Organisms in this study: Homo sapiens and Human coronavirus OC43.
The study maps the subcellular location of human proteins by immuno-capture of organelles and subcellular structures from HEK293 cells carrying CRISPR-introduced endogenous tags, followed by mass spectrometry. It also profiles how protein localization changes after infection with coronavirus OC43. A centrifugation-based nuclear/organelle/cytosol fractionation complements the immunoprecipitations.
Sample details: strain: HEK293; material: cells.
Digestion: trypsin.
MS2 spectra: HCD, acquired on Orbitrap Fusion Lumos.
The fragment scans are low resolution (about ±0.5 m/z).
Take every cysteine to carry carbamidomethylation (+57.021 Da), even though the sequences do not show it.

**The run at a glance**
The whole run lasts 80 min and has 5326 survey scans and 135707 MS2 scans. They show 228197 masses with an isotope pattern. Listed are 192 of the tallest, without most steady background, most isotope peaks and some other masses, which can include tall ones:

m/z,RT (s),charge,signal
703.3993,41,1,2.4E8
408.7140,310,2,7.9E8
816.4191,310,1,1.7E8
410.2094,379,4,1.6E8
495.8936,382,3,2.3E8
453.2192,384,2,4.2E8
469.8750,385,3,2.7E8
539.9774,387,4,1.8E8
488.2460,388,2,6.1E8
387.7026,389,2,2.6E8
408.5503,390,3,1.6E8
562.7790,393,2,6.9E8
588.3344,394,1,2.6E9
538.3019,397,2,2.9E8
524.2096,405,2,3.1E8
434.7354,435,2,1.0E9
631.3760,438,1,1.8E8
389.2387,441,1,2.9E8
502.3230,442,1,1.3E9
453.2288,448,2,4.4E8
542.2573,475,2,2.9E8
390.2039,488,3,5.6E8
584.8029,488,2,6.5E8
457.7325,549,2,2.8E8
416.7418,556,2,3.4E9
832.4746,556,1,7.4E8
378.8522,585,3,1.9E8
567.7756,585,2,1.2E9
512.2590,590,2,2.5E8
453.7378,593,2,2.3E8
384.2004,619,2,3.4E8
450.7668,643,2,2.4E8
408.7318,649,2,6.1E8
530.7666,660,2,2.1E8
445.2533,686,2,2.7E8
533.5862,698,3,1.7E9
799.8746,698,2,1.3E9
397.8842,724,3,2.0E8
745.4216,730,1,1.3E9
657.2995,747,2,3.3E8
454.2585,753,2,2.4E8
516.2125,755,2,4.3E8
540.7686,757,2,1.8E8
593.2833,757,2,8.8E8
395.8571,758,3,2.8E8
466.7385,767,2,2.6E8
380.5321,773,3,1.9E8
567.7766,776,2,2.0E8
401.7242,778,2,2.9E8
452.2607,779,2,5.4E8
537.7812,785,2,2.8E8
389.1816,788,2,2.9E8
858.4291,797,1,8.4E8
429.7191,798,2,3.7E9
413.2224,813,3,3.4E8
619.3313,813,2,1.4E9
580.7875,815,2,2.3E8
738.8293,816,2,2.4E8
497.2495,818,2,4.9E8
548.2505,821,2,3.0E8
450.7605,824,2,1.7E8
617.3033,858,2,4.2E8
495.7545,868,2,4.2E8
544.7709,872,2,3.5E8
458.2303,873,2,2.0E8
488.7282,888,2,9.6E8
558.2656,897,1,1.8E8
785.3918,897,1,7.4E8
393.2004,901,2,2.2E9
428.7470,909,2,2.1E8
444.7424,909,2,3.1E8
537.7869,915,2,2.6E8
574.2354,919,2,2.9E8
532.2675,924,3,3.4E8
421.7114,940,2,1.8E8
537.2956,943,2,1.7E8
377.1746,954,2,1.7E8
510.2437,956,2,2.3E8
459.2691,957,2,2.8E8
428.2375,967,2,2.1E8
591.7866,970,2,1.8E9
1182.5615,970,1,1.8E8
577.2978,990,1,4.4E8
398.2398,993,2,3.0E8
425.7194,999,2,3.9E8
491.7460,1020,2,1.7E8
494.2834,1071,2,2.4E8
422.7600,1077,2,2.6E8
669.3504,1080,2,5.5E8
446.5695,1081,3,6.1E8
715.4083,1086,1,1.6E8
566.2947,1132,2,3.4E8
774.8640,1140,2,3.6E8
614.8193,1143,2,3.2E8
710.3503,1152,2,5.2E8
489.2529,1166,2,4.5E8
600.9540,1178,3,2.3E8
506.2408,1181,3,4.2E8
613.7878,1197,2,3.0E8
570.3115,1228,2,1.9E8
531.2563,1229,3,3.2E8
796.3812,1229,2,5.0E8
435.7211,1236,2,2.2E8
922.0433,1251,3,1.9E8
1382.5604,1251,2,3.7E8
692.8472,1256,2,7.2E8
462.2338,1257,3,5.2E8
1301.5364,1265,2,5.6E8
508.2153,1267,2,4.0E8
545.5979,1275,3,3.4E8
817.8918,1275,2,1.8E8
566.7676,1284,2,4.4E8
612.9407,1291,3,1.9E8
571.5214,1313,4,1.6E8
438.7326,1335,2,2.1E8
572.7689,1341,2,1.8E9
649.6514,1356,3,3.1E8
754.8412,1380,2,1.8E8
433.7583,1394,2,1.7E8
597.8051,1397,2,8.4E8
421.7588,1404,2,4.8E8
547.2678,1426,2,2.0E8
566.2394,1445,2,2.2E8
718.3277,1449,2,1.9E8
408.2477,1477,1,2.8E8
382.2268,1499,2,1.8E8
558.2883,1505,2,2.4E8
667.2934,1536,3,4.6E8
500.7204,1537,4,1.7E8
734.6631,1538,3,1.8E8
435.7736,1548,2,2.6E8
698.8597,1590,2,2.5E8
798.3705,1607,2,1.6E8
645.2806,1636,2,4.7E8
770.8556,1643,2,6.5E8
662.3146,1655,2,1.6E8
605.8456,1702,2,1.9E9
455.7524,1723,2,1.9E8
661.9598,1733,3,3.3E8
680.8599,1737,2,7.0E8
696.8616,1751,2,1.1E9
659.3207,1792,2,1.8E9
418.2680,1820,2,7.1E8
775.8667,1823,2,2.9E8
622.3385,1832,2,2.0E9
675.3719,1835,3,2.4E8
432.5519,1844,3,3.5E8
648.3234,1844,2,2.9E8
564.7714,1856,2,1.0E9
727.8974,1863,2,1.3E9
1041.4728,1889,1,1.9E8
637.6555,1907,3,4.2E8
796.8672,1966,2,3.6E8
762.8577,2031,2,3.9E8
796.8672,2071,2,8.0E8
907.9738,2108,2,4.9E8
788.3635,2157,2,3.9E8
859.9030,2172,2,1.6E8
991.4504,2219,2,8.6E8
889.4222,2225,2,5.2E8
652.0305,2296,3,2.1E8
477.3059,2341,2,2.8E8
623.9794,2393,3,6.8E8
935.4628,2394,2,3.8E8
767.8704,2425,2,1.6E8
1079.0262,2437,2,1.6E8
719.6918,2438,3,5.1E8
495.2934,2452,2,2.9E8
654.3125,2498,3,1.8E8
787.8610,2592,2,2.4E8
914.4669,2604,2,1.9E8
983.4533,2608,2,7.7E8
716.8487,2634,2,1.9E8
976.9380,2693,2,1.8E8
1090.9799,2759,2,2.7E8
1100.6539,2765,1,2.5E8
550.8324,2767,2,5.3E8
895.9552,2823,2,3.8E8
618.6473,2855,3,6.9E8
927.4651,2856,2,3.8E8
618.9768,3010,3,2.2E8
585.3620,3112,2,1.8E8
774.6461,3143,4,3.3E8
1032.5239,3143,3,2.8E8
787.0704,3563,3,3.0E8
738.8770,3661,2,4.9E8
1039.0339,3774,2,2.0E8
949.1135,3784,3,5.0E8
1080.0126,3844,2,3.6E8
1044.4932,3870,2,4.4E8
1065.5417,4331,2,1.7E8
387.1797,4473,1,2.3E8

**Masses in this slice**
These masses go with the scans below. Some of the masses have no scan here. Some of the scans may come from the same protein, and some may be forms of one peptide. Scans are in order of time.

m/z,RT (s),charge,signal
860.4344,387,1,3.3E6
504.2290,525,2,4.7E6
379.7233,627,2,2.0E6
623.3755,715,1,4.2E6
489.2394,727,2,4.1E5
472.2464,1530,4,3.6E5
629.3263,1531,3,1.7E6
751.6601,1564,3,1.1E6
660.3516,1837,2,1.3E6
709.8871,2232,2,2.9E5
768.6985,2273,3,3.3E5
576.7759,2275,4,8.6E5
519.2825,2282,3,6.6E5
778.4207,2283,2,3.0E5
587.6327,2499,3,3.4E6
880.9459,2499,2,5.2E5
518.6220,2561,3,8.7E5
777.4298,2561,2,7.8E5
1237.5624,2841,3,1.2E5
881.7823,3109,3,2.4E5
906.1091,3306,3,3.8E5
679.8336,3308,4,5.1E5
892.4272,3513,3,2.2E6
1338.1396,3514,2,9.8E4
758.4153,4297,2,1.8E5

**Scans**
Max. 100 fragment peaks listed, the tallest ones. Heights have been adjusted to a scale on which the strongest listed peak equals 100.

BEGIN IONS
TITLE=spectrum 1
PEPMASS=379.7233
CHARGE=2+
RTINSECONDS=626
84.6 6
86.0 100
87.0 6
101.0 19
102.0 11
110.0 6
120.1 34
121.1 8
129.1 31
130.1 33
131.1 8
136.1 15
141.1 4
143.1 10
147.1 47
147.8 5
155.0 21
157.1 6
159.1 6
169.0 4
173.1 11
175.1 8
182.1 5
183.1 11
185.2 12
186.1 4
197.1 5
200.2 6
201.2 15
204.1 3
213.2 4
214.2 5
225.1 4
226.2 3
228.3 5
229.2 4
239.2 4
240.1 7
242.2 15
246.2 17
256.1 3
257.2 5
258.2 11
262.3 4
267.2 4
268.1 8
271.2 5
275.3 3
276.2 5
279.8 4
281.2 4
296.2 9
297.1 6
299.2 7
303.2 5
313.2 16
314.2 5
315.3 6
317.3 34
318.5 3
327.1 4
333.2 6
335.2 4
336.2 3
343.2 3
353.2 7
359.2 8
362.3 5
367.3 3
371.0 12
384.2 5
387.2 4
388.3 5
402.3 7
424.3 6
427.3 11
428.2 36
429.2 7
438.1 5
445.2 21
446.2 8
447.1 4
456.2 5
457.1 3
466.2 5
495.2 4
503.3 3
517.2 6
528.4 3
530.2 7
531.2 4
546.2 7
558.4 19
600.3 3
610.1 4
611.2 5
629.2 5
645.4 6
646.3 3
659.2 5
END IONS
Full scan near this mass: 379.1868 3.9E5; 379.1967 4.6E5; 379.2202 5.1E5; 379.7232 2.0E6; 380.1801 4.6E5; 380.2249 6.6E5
Peptide call: EALQAVK
Chance of being right: 50%
Also possible: EAIQAVK (50%)
Mass alone cannot separate the I and L versions.
Identified fragments (top candidate): 147.1 y1; 246.2 y2; 317.3 y3; 445.2 y4; 558.4 y5; 201.2 b2; 129.1 y1-H2O; 130.1 y1-NH3; 183.1 b2-H2O; 296.2 b3-H2O; 424.3 b4-H2O; 173.1 a2; 371.0 prec-H2O++; 86.0 imm L/I; 446.2 y4 isotope

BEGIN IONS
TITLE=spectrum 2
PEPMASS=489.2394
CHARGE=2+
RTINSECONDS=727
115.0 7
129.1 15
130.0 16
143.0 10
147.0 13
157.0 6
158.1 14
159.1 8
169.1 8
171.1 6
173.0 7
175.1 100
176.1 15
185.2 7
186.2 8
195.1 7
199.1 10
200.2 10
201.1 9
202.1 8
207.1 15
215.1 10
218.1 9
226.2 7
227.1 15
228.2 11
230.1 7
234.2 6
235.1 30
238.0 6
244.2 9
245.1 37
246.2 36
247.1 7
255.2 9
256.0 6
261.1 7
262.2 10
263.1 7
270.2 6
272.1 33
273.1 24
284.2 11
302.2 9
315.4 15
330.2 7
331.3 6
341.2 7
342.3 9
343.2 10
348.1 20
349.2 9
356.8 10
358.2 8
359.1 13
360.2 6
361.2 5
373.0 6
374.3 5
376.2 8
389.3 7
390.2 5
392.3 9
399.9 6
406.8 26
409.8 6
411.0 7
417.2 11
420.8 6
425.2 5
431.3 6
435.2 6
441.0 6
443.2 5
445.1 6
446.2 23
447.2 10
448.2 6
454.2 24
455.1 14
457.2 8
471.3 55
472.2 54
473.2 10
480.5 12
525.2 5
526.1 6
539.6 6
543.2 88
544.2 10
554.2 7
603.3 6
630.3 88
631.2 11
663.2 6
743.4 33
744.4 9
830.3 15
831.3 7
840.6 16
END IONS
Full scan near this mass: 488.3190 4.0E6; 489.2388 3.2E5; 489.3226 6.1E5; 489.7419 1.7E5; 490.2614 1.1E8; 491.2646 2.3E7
Peptide call: M[Oxidation]SLSPSSPR
Chance of being right: 99%
Identified fragments: 175.1 y1; 272.1 y2; 359.1 y3; 446.2 y4; 543.2 y5; 630.3 y6; 743.4 y7; 830.3 y8; 235.1 b2; 348.1 b3; 435.2 b4; 157.0 y1-H2O; 158.1 y1-NH3; 255.2 y2-NH3; 341.2 y3-H2O; 525.2 y5-H2O; 330.2 b3-H2O; 417.2 b4-H2O; 207.1 a2; 544.2 y5 isotope; 631.2 y6 isotope; 744.4 y7 isotope; 831.3 y8 isotope

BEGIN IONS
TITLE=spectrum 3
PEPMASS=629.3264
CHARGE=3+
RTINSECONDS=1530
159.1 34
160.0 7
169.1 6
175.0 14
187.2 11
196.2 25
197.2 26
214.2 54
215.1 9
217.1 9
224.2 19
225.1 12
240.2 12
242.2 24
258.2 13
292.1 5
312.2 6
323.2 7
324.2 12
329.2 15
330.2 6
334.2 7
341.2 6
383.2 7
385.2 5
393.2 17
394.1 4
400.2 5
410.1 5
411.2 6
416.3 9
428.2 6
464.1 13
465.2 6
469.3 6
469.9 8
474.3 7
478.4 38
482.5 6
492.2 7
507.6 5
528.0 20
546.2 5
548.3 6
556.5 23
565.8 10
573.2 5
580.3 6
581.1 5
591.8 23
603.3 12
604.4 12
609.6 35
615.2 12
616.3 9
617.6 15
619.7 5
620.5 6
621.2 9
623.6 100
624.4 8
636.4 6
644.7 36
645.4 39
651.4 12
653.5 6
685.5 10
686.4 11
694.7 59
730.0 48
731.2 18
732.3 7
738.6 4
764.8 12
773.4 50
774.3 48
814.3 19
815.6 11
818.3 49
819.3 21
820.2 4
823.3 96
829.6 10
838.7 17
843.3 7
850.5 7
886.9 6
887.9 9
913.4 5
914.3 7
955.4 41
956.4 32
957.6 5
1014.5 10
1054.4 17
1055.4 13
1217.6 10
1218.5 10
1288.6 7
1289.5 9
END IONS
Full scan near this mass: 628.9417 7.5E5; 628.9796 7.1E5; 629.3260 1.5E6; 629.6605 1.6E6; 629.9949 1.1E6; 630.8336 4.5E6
Peptide call: QIVSAVAYVHSQGYAHR
Chance of being right: 99%
Identified fragments: 175.0 y1; 312.2 y2; 383.2 y3; 546.2 y4; 603.3 y5; 818.3 y7; 955.4 y8; 478.4 y8++; 1054.4 y9; 528.0 y9++; 1217.6 y10; 609.6 y10++; 1288.6 y11; 644.7 y11++; 694.7 y12++; 730.0 y13++; 773.4 y14++; 823.3 y15++; 242.2 b2; 341.2 b3; 428.2 b4; 685.5 y12-H2O++; 323.2 b3-H2O; 324.2 b3-NH3; 411.2 b4-NH3; 580.3 b6-H2O; 651.4 b7-H2O; 214.2 a2; 623.6 prec-H2O+++; 819.3 y7 isotope; 1055.4 y9 isotope; 1218.5 y10 isotope

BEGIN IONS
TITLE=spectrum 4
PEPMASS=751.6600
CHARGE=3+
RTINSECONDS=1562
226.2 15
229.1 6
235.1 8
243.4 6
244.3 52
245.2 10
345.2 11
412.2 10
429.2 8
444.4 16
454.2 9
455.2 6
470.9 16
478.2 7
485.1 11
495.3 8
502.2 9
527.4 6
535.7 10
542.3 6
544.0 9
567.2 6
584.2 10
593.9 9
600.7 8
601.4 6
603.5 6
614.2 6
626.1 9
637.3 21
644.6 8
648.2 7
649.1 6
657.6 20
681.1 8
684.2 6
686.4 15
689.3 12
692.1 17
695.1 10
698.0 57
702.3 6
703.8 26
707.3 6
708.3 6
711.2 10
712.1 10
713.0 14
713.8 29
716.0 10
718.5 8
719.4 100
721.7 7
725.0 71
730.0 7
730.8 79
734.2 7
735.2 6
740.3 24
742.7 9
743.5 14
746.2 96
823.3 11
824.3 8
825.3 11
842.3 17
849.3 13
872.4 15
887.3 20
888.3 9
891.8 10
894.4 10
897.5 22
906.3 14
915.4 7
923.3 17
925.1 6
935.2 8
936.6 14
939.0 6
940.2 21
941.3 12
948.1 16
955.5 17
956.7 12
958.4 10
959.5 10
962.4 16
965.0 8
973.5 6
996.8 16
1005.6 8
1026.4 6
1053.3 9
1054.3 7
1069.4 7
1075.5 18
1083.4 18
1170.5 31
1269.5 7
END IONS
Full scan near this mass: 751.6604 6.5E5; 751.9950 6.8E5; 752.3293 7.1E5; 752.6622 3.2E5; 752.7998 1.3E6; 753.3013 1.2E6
Peptide call: CRS[Phospho]VELDLNQAHM[Oxidation]EETPK
Chance of being right: 95%
Identified fragments: 244.3 y2; 345.2 y3; 887.3 y7; 958.4 y8; 544.0 y9++; 600.7 y10++; 657.6 y11++; 825.3 b6; 940.2 b7; 1053.3 b8; 527.4 b8++; 584.2 b9++; 1005.6 b16++; 226.2 y2-H2O; 485.1 b4-H3PO4; 614.2 b5-H3PO4; 695.1 b5-NH3; 842.3 b7-H3PO4; 923.3 b7-NH3; 478.2 b8-H3PO4++; 743.5 b12-H2O++; 719.4 prec-H3PO4+++; 888.3 y7 isotope; 941.3 b7 isotope; 1054.3 b8 isotope

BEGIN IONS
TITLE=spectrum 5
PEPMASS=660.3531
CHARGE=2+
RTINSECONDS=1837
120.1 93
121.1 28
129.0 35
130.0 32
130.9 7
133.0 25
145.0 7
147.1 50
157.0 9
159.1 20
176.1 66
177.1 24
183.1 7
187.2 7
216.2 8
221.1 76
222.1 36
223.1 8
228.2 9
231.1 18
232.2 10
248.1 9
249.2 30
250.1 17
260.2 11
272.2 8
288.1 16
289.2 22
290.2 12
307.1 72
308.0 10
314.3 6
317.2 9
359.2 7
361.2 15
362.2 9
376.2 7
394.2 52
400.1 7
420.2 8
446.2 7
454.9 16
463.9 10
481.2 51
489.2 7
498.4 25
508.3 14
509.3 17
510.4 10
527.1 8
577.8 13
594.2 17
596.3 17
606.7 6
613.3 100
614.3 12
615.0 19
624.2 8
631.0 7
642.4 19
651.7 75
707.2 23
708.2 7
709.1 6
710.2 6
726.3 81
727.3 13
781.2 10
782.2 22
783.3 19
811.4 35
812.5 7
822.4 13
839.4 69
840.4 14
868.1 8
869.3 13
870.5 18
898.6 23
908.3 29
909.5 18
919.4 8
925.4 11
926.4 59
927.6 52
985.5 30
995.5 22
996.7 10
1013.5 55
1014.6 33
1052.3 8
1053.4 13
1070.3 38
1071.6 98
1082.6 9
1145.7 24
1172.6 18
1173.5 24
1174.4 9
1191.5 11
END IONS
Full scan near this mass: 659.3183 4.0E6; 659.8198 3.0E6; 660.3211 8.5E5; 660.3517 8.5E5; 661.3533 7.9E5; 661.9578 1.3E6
Peptide call: RLVEDILSSCK
Chance of being right: 99%
Identified fragments: 147.1 y1; 307.1 y2; 394.2 y3; 481.2 y4; 594.2 y5; 707.2 y6; 613.3 b5; 726.3 b6; 839.4 b7; 926.4 b8; 1013.5 b9; 1173.5 b10; 376.2 y3-H2O; 596.3 b5-NH3; 995.5 b9-H2O; 129.0 a1; 498.4 b4 or b9-H2O++; 822.4 y7 or b7-NH3; 651.7 prec-H2O++; 614.3 b5 isotope; 708.2 y6 isotope; 727.3 b6 isotope; 840.4 b7 isotope; 996.7 b9-H2O isotope; 1014.6 b9 isotope; 1174.4 b10 isotope

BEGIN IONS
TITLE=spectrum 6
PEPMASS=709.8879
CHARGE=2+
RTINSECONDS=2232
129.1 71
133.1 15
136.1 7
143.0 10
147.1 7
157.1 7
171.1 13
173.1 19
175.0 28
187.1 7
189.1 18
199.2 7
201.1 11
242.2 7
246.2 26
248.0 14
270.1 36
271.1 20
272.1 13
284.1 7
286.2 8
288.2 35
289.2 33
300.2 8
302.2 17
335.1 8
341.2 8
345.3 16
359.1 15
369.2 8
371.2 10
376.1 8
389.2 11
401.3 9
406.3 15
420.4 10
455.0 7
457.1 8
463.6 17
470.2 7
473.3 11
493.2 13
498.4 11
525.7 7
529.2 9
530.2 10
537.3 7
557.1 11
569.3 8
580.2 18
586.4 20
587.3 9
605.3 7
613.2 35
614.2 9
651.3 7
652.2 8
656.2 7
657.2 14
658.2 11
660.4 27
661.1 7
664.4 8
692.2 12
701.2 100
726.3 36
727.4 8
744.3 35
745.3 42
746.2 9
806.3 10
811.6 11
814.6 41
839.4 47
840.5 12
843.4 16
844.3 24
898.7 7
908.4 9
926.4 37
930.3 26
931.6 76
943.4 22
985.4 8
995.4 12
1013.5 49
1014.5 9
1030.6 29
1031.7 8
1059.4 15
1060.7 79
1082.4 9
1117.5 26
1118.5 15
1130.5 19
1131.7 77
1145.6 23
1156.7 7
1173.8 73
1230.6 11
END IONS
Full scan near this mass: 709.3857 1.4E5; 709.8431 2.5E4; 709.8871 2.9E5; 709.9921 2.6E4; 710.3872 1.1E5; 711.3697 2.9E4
Against scan 5, the neutral mass is about 99.07 Da heavier. Shared peaks include that scan's b5, b6, b7, b8 and b9. Shifted by that mass: scan 5's y1 to 246.2 (y2 here), y2 to 406.3 (y3 here), y3 to 493.2 (y4 here), y4 to 580.2 (y5 here), y6 to 806.3 (y7 here).
Peptide call: RLVEDILSSCKV
Chance of being right: 99%
Identified fragments: 246.2 y2; 406.3 y3; 493.2 y4; 580.2 y5; 806.3 y7; 525.7 y9++; 270.1 b2; 369.2 b3; 613.2 b5; 726.3 b6; 839.4 b7; 420.4 b7++; 926.4 b8; 1013.5 b9; 651.3 b11++; 389.2 y3-NH3; 908.4 b8-H2O; 995.4 b9-H2O; 129.1 a1; 242.2 a2; 341.2 a3; 470.2 a4; 985.4 a9; 701.2 prec-H2O++; 614.2 b5 isotope; 727.4 b6 isotope; 840.5 b7 isotope; 1014.5 b9 isotope

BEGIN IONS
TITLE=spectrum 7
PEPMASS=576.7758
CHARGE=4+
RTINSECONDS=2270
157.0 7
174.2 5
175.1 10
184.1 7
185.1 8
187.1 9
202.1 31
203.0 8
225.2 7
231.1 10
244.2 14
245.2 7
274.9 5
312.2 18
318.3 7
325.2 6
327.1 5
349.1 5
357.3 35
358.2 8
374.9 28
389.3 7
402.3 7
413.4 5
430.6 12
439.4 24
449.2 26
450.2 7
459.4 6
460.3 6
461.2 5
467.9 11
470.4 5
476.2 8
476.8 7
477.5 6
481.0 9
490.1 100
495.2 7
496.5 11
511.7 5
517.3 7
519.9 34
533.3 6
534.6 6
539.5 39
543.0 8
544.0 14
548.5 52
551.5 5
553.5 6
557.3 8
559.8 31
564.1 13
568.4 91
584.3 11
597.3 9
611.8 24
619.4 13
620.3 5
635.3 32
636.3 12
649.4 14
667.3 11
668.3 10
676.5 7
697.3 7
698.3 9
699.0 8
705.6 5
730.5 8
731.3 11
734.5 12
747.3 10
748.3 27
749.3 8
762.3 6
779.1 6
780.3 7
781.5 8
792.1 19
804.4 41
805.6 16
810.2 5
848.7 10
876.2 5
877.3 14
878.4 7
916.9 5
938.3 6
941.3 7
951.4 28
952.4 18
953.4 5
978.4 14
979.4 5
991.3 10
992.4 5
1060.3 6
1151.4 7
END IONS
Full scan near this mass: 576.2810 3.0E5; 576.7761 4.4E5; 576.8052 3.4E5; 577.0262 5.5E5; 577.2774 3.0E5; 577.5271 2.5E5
Peptide call: NPFIHLDDDCVTELSVHHR
Chance of being right: 99%
Identified fragments: 175.1 y1; 312.2 y2; 449.2 y3; 548.5 y4; 635.3 y5; 748.3 y6; 374.9 y6++; 877.3 y7; 439.4 y7++; 978.4 y8; 539.5 y9++; 619.4 y10++; 734.5 y12++; 792.1 y13++; 848.7 y14++; 916.9 y15++; 611.8 y15+++; 649.4 y16+++; 184.1 a2; 490.1 y12+++ or y8++; 450.2 y3 isotope; 636.3 y5 isotope; 749.3 y6 isotope; 878.4 y7 isotope; 979.4 y8 isotope

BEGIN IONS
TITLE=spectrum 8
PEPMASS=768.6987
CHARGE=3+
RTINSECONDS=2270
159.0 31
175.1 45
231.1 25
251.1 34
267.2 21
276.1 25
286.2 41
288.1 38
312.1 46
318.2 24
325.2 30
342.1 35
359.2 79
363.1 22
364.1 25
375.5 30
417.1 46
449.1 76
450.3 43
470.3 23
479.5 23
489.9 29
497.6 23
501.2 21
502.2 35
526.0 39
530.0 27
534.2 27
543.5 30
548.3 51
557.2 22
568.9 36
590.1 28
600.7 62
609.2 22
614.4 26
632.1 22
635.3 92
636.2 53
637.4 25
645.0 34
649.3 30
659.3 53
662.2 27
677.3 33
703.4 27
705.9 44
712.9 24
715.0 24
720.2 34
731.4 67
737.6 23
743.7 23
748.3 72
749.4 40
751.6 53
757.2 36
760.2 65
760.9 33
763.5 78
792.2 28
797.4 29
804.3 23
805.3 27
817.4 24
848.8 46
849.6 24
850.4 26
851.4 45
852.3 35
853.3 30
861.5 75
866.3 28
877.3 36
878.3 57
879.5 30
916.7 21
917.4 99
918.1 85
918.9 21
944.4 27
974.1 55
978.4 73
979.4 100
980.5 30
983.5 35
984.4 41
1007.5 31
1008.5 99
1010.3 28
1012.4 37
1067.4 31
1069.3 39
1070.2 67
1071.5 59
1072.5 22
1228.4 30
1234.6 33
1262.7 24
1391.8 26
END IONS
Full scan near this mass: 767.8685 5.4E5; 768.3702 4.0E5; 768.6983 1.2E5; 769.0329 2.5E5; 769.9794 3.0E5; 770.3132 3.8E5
Same neutral mass as scan 7, in a different charge state and at about the same time. The peaks in common include scan 7's y3, y4, y5, y6, y7, y8, y13++ and y14++.
Peptide call: NPFIHLDDDCVTELSVHHR
Chance of being right: 99%
Identified fragments: 175.1 y1; 312.1 y2; 449.1 y3; 548.3 y4; 635.3 y5; 318.2 y5++; 748.3 y6; 877.3 y7; 978.4 y8; 677.3 y11++; 792.2 y13++; 848.8 y14++; 917.4 y15++; 359.2 b3; 609.2 b5; 1067.4 b9; 534.2 b9++; 614.4 b10++; 489.9 y8++ or y12+++; 749.4 y6 isotope

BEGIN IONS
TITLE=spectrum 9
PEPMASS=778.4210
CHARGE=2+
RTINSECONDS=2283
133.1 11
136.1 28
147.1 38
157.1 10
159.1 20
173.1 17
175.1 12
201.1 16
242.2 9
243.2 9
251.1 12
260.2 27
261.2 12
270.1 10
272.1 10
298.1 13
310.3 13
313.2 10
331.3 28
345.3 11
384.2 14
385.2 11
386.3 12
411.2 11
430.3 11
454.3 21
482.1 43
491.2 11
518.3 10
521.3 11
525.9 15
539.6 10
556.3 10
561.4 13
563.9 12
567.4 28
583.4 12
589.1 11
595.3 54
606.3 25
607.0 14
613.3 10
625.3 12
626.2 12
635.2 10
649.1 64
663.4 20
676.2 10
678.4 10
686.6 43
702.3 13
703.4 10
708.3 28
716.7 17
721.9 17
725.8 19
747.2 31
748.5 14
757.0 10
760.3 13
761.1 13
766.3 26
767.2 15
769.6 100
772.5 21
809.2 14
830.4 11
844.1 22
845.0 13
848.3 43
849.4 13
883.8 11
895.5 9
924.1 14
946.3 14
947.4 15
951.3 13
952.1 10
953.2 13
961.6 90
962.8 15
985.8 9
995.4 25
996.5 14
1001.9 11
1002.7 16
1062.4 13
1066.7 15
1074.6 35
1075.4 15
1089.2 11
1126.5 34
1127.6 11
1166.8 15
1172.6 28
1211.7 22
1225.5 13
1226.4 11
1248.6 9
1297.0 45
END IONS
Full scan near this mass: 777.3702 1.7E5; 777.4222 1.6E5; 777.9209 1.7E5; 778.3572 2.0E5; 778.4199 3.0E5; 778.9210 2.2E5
Peptide call: LACHILTGEMVAIK
Chance of being right: 99%
Identified fragments: 147.1 y1; 260.2 y2; 331.3 y3; 430.3 y4; 561.4 y5; 747.2 y7; 848.3 y8; 961.6 y9; 1074.6 y10; 1211.7 y11; 686.6 y12++; 721.9 y13++; 345.3 b3; 482.1 b4; 595.3 b5; 708.3 b6; 995.4 b9; 1126.5 b10; 1225.5 b11; 649.1 b12++; 242.2 y2-H2O; 313.2 y3-H2O; 157.1 a2; 769.6 prec-H2O++; 849.4 y8 isotope; 962.8 y9 isotope; 996.5 b9 isotope; 1075.4 y10 isotope; 1127.6 b10 isotope; 1226.4 b11 isotope

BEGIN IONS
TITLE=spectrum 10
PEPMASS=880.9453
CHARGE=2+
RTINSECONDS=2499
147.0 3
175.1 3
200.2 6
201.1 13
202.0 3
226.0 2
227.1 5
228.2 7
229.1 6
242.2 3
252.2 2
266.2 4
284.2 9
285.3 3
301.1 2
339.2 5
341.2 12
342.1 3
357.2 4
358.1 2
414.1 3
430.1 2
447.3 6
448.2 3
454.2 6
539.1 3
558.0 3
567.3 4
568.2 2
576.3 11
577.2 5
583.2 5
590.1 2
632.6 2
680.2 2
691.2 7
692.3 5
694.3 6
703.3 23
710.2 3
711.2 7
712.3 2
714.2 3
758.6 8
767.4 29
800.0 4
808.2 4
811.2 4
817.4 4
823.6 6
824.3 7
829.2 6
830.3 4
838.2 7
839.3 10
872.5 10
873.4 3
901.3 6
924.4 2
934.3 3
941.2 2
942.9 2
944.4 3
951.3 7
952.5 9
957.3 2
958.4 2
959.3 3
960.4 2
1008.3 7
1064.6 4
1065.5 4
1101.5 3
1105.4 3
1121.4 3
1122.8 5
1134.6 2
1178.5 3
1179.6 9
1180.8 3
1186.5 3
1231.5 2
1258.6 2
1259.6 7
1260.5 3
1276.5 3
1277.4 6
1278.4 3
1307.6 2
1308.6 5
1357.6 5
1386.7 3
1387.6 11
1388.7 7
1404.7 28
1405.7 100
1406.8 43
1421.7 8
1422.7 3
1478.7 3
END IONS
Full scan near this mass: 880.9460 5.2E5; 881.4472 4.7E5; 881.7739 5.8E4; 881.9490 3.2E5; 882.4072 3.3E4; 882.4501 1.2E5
Peptide call: DLKPENLLFDEYHK
Chance of being right: 99%
Identified fragments: 147.0 y1; 284.2 y2; 447.3 y3; 576.3 y4; 691.2 y5; 838.2 y6; 1064.6 y8; 1178.5 y9; 1307.6 y10; 1404.7 y11; 703.3 y11++; 767.4 y12++; 357.2 b3; 454.2 b4; 583.2 b5; 266.2 y2-H2O; 430.1 y3-NH3; 1386.7 y11-H2O; 1387.6 y11-NH3; 339.2 b3-H2O; 680.2 b6-NH3; 201.1 a2; 577.2 y4 isotope; 1388.7 y11-NH3 isotope

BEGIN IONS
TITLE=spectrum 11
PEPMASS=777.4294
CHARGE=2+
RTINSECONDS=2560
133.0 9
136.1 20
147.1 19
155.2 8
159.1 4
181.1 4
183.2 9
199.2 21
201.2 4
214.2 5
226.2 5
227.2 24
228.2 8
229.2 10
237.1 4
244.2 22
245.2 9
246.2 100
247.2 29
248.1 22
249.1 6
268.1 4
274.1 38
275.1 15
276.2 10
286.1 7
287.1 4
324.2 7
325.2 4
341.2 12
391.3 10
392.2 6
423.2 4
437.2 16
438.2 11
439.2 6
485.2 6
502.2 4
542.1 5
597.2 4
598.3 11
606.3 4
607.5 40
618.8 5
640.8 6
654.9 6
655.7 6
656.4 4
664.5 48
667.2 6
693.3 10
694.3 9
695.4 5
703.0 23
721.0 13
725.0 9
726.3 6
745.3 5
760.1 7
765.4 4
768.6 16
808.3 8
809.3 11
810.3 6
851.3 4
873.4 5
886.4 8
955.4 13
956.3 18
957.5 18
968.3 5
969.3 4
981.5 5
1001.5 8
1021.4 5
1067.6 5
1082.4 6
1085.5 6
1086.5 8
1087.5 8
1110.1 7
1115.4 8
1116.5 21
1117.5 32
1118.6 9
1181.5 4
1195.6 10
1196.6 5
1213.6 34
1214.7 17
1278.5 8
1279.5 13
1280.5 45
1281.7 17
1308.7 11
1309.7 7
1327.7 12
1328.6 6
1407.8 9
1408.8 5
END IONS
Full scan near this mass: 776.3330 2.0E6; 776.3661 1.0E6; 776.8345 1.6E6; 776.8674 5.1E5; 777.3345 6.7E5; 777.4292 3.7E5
Peptide call: LLNPDDLREEIVK
Chance of being right: 99%
Identified fragments: 147.1 y1; 246.2 y2; 886.4 y7; 1001.5 y8; 1116.5 y9; 1213.6 y10; 607.5 y10++; 1327.7 y11; 664.5 y11++; 721.0 y12++; 227.2 b2; 341.2 b3; 438.2 b4; 1195.6 b10; 1308.7 b11; 1407.8 b12; 229.2 y2-NH3; 324.2 b3-NH3; 199.2 a2; 598.3 b10++ or y10-H2O++; 768.6 prec-H2O++; 1214.7 y10 isotope; 1328.6 y11 isotope; 1408.8 b12 isotope

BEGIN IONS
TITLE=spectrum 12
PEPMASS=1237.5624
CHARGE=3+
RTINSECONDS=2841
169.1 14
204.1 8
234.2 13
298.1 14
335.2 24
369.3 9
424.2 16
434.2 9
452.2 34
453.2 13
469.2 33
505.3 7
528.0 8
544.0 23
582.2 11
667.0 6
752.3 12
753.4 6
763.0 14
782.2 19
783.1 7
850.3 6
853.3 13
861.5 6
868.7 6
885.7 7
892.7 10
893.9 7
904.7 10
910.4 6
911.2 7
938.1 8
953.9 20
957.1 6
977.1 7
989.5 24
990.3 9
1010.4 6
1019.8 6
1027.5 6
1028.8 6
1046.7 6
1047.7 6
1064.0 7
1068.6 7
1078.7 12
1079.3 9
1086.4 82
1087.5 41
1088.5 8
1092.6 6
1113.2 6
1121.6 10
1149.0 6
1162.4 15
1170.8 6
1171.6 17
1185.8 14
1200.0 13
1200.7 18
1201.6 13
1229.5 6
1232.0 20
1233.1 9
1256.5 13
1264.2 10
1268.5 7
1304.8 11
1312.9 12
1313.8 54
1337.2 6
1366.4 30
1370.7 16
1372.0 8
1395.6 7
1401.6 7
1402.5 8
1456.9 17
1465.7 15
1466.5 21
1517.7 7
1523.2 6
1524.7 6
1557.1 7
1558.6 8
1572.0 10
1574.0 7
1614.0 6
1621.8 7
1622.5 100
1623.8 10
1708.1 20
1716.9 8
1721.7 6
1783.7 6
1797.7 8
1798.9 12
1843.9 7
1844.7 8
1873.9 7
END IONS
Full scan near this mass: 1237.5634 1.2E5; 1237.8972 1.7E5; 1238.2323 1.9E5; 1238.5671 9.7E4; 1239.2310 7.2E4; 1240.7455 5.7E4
Peptide call: PAEGNPTDQAGFSEDRDFGYSVGLNPPEEEAVTSK
Chance of being right: 99%
Identified fragments: 234.2 y2; 335.2 y3; 434.2 y4; 505.3 y5; 892.7 y8; 989.5 y9; 1086.4 y10; 544.0 y10++; 1200.7 y11; 1313.8 y12; 1370.7 y13; 1337.2 y24++; 1621.8 y30++; 169.1 b2; 298.1 b3; 469.2 b5; 782.2 b8; 910.4 b9; 1185.8 b12; 1401.6 b14; 1121.6 b21++; 1200.0 b23++; 1256.5 b24++; 1312.9 b25++; 1068.6 y10-H2O; 452.2 b5-NH3; 1232.0 prec-H2O+++; 453.2 b5-NH3 isotope; 783.1 b8 isotope; 990.3 y9 isotope; 1087.5 y10 isotope; 1201.6 y11 isotope; 1402.5 b14 isotope

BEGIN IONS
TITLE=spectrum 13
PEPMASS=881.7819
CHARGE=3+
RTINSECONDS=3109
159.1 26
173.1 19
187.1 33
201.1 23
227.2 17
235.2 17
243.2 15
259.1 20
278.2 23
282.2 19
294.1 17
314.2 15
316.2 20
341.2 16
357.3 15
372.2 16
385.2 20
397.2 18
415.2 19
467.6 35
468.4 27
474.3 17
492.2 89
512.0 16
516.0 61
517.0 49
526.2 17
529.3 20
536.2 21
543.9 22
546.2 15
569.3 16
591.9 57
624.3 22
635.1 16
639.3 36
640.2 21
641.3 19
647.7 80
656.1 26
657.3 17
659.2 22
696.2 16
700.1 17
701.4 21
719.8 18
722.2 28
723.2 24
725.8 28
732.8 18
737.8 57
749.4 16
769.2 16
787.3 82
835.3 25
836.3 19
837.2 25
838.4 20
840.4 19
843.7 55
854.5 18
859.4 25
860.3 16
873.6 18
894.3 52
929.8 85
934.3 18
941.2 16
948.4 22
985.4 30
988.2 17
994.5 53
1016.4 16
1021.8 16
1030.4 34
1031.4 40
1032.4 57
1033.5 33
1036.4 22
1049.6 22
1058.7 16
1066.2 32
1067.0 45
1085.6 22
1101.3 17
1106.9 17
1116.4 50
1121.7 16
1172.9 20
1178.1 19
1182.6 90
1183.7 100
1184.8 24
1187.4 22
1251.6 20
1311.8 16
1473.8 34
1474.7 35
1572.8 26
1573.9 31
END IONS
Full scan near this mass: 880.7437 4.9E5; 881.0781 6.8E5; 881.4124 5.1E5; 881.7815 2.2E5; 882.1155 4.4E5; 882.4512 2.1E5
Peptide call: VSLDNQEATIVYQPHLISVEEMK
Chance of being right: 99%
Identified fragments: 278.2 y2; 536.2 y4; 722.2 y6; 835.3 y7; 948.4 y8; 1085.6 y9; 1182.6 y10; 591.9 y10++; 656.1 y11++; 1473.8 y12; 737.8 y12++; 492.2 y12+++; 1572.8 y13; 787.3 y13++; 843.7 y14++; 894.3 y15++; 929.8 y16++; 1172.9 y20++; 187.1 b2; 415.2 b4; 529.3 b5; 1183.7 b21++; 282.2 b3-H2O; 397.2 b4-H2O; 639.3 b6-H2O; 840.4 b8-NH3; 159.1 a2; 1474.7 y12 isotope; 1573.9 y13 isotope

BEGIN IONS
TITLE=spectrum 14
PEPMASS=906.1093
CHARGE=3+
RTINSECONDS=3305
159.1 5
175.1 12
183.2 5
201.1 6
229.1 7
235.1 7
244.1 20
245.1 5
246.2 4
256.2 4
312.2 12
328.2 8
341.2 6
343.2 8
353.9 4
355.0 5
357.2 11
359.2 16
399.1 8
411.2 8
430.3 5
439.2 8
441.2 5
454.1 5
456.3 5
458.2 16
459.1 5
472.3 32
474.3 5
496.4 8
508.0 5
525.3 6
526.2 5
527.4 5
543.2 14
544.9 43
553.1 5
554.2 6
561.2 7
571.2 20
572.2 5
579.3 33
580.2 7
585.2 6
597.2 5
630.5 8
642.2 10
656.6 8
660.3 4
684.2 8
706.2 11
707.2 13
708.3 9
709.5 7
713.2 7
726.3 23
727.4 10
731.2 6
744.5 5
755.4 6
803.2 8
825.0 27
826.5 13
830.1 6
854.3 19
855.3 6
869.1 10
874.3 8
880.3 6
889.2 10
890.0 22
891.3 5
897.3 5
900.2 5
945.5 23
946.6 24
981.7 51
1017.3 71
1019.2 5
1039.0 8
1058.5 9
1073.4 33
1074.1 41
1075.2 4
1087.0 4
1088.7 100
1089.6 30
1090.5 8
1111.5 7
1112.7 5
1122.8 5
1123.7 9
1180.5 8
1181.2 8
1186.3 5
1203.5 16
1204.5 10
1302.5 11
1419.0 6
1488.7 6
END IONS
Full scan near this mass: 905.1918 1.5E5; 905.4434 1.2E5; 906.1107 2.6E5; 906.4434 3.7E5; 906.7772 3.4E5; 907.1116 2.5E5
Peptide call: LDQDVLAALECADVDPHQFPAVHR
Chance of being right: 99%
Identified fragments: 175.1 y1; 312.2 y2; 411.2 y3; 579.3 y5; 726.3 y6; 496.4 y8++; 1088.7 y9; 544.9 y9++; 1203.5 y10; 1488.7 y13; 825.0 y14++; 889.2 y15++; 981.7 y17++; 1017.3 y18++; 1073.4 y19++; 1180.5 y21++; 229.1 b2; 357.2 b3; 472.3 b4; 571.2 b5; 684.2 b6; 755.4 b7; 826.5 b8; 454.1 b4-H2O; 553.1 b5-H2O; 554.2 b5-NH3; 201.1 a2; 543.2 a5; 854.3 y7 or b16-H2O++; 1302.5 y11 or y23++; 572.2 b5 isotope; 580.2 y5 isotope; 727.4 y6 isotope; 1089.6 y9 isotope; 1204.5 y10 isotope

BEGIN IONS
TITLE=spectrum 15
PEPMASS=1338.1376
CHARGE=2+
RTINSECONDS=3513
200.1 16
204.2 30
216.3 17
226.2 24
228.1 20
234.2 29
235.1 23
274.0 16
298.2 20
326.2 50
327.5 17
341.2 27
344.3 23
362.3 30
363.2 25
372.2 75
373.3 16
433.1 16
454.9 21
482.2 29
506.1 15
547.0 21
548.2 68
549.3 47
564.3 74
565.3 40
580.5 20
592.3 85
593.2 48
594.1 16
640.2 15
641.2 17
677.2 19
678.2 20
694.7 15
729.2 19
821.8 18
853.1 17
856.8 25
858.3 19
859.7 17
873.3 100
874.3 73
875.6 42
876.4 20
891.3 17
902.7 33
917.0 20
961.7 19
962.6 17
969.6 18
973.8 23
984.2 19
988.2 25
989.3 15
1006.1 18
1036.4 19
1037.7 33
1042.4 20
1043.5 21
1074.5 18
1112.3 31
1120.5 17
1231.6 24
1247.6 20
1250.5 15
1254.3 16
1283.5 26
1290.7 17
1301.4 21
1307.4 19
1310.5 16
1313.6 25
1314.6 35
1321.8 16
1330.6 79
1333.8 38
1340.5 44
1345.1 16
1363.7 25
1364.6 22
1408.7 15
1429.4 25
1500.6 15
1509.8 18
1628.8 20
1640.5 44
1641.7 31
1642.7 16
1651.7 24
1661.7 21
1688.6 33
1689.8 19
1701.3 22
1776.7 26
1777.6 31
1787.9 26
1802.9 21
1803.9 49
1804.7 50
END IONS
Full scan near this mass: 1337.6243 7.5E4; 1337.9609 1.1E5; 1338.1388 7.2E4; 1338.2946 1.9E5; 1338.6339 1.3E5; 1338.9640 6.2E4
Peptide call: NLLNHPWIMQDYNYPVEWQSK
Chance of being right: 99%
Identified fragments: 234.2 y2; 362.3 y3; 548.2 y4; 677.2 y5; 873.3 y7; 1036.4 y8; 1313.6 y10; 1042.4 y16++; 228.1 b2; 341.2 b3; 592.3 b5; 875.6 b7; 1247.6 b10; 1802.9 b14; 344.3 y3-H2O; 858.3 b7-NH3; 200.1 a2; 564.3 a5

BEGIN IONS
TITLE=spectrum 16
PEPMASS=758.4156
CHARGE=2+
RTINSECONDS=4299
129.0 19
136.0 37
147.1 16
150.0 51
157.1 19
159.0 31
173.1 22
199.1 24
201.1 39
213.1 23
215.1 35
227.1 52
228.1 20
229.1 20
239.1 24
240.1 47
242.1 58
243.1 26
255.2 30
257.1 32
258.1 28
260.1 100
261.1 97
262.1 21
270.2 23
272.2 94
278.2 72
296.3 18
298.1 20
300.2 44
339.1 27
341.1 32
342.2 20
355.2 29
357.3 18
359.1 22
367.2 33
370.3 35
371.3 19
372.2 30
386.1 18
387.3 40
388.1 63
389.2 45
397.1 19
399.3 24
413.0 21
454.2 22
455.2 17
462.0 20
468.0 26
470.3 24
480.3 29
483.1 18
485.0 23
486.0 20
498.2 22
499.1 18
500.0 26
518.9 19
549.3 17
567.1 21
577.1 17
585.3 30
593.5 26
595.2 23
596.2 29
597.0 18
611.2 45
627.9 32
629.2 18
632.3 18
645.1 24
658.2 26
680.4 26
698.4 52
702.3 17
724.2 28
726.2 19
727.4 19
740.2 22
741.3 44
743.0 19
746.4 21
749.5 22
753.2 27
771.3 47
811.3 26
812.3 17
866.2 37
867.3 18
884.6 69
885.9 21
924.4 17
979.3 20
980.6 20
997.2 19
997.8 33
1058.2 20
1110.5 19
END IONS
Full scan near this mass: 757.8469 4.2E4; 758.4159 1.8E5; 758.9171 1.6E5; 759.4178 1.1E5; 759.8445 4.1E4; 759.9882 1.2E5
Peptide call: WLSPSSILLLQQM
Chance of being right: 99%
Identified fragments: 150.0 y1; 278.2 y2; 632.3 y5; 300.2 b2; 387.3 b3; 771.3 b7; 884.6 b8; 260.1 y2-H2O; 388.1 y3-H2O; 272.2 a2; 749.5 prec-H2O++

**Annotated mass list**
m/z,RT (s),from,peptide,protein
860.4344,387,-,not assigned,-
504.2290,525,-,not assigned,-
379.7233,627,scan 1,EALQAVK (I or L uncertain),ANKLE2 (or a close relative)
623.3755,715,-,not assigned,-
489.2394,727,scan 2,M[Oxidation]SLSPSSPR,ANKLE2
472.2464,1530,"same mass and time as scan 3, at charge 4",QIVSAVAYVHSQGYAHR,MELK
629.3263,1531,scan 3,QIVSAVAYVHSQGYAHR,MELK
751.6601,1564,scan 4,CRS[Phospho]VELDLNQAHM[Oxidation]EETPK,MELK
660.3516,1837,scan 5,RLVEDILSSCK,MELK
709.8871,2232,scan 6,RLVEDILSSCKV,MELK
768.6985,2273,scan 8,NPFIHLDDDCVTELSVHHR,MELK
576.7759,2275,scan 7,NPFIHLDDDCVTELSVHHR,MELK
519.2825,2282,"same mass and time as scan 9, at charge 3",LACHILTGEMVAIK,MELK
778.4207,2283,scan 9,LACHILTGEMVAIK,MELK
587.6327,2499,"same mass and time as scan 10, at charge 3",DLKPENLLFDEYHK,MELK
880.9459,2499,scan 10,DLKPENLLFDEYHK,MELK
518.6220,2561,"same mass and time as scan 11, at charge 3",LLNPDDLREEIVK,ANKLE2
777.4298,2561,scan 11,LLNPDDLREEIVK,ANKLE2
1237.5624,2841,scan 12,PAEGNPTDQAGFSEDRDFGYSVGLNPPEEEAVTSK,ANKLE2
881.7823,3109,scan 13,VSLDNQEATIVYQPHLISVEEMK,ATP7A
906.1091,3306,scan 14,LDQDVLAALECADVDPHQFPAVHR,ANKLE2
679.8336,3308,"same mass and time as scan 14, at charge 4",LDQDVLAALECADVDPHQFPAVHR,ANKLE2
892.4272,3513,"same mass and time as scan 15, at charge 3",NLLNHPWIMQDYNYPVEWQSK,MELK
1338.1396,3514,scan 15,NLLNHPWIMQDYNYPVEWQSK,MELK
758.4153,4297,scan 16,WLSPSSILLLQQM,MELK

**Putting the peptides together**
- Scans 1, 2, 11, 12 and 14: 5 peptides of Ankyrin repeat and LEM domain-containing protein 2 (ANKLE2, Q86XL3). These scans cover residues 74-86, 140-174, 224-230, 801-809 and 834-857 of its 938 residues. 1 of the peptides could also come from a close relative.
- Scans 3, 4, 5, 6, 7, 8, 9, 10, 15 and 16: 9 peptides of Maternal embryonic leucine zipper kinase (MELK, Q14680). These scans cover residues 27-40, 115-145, 231-243, 256-295, 503-520 and 640-651 of its 651 residues.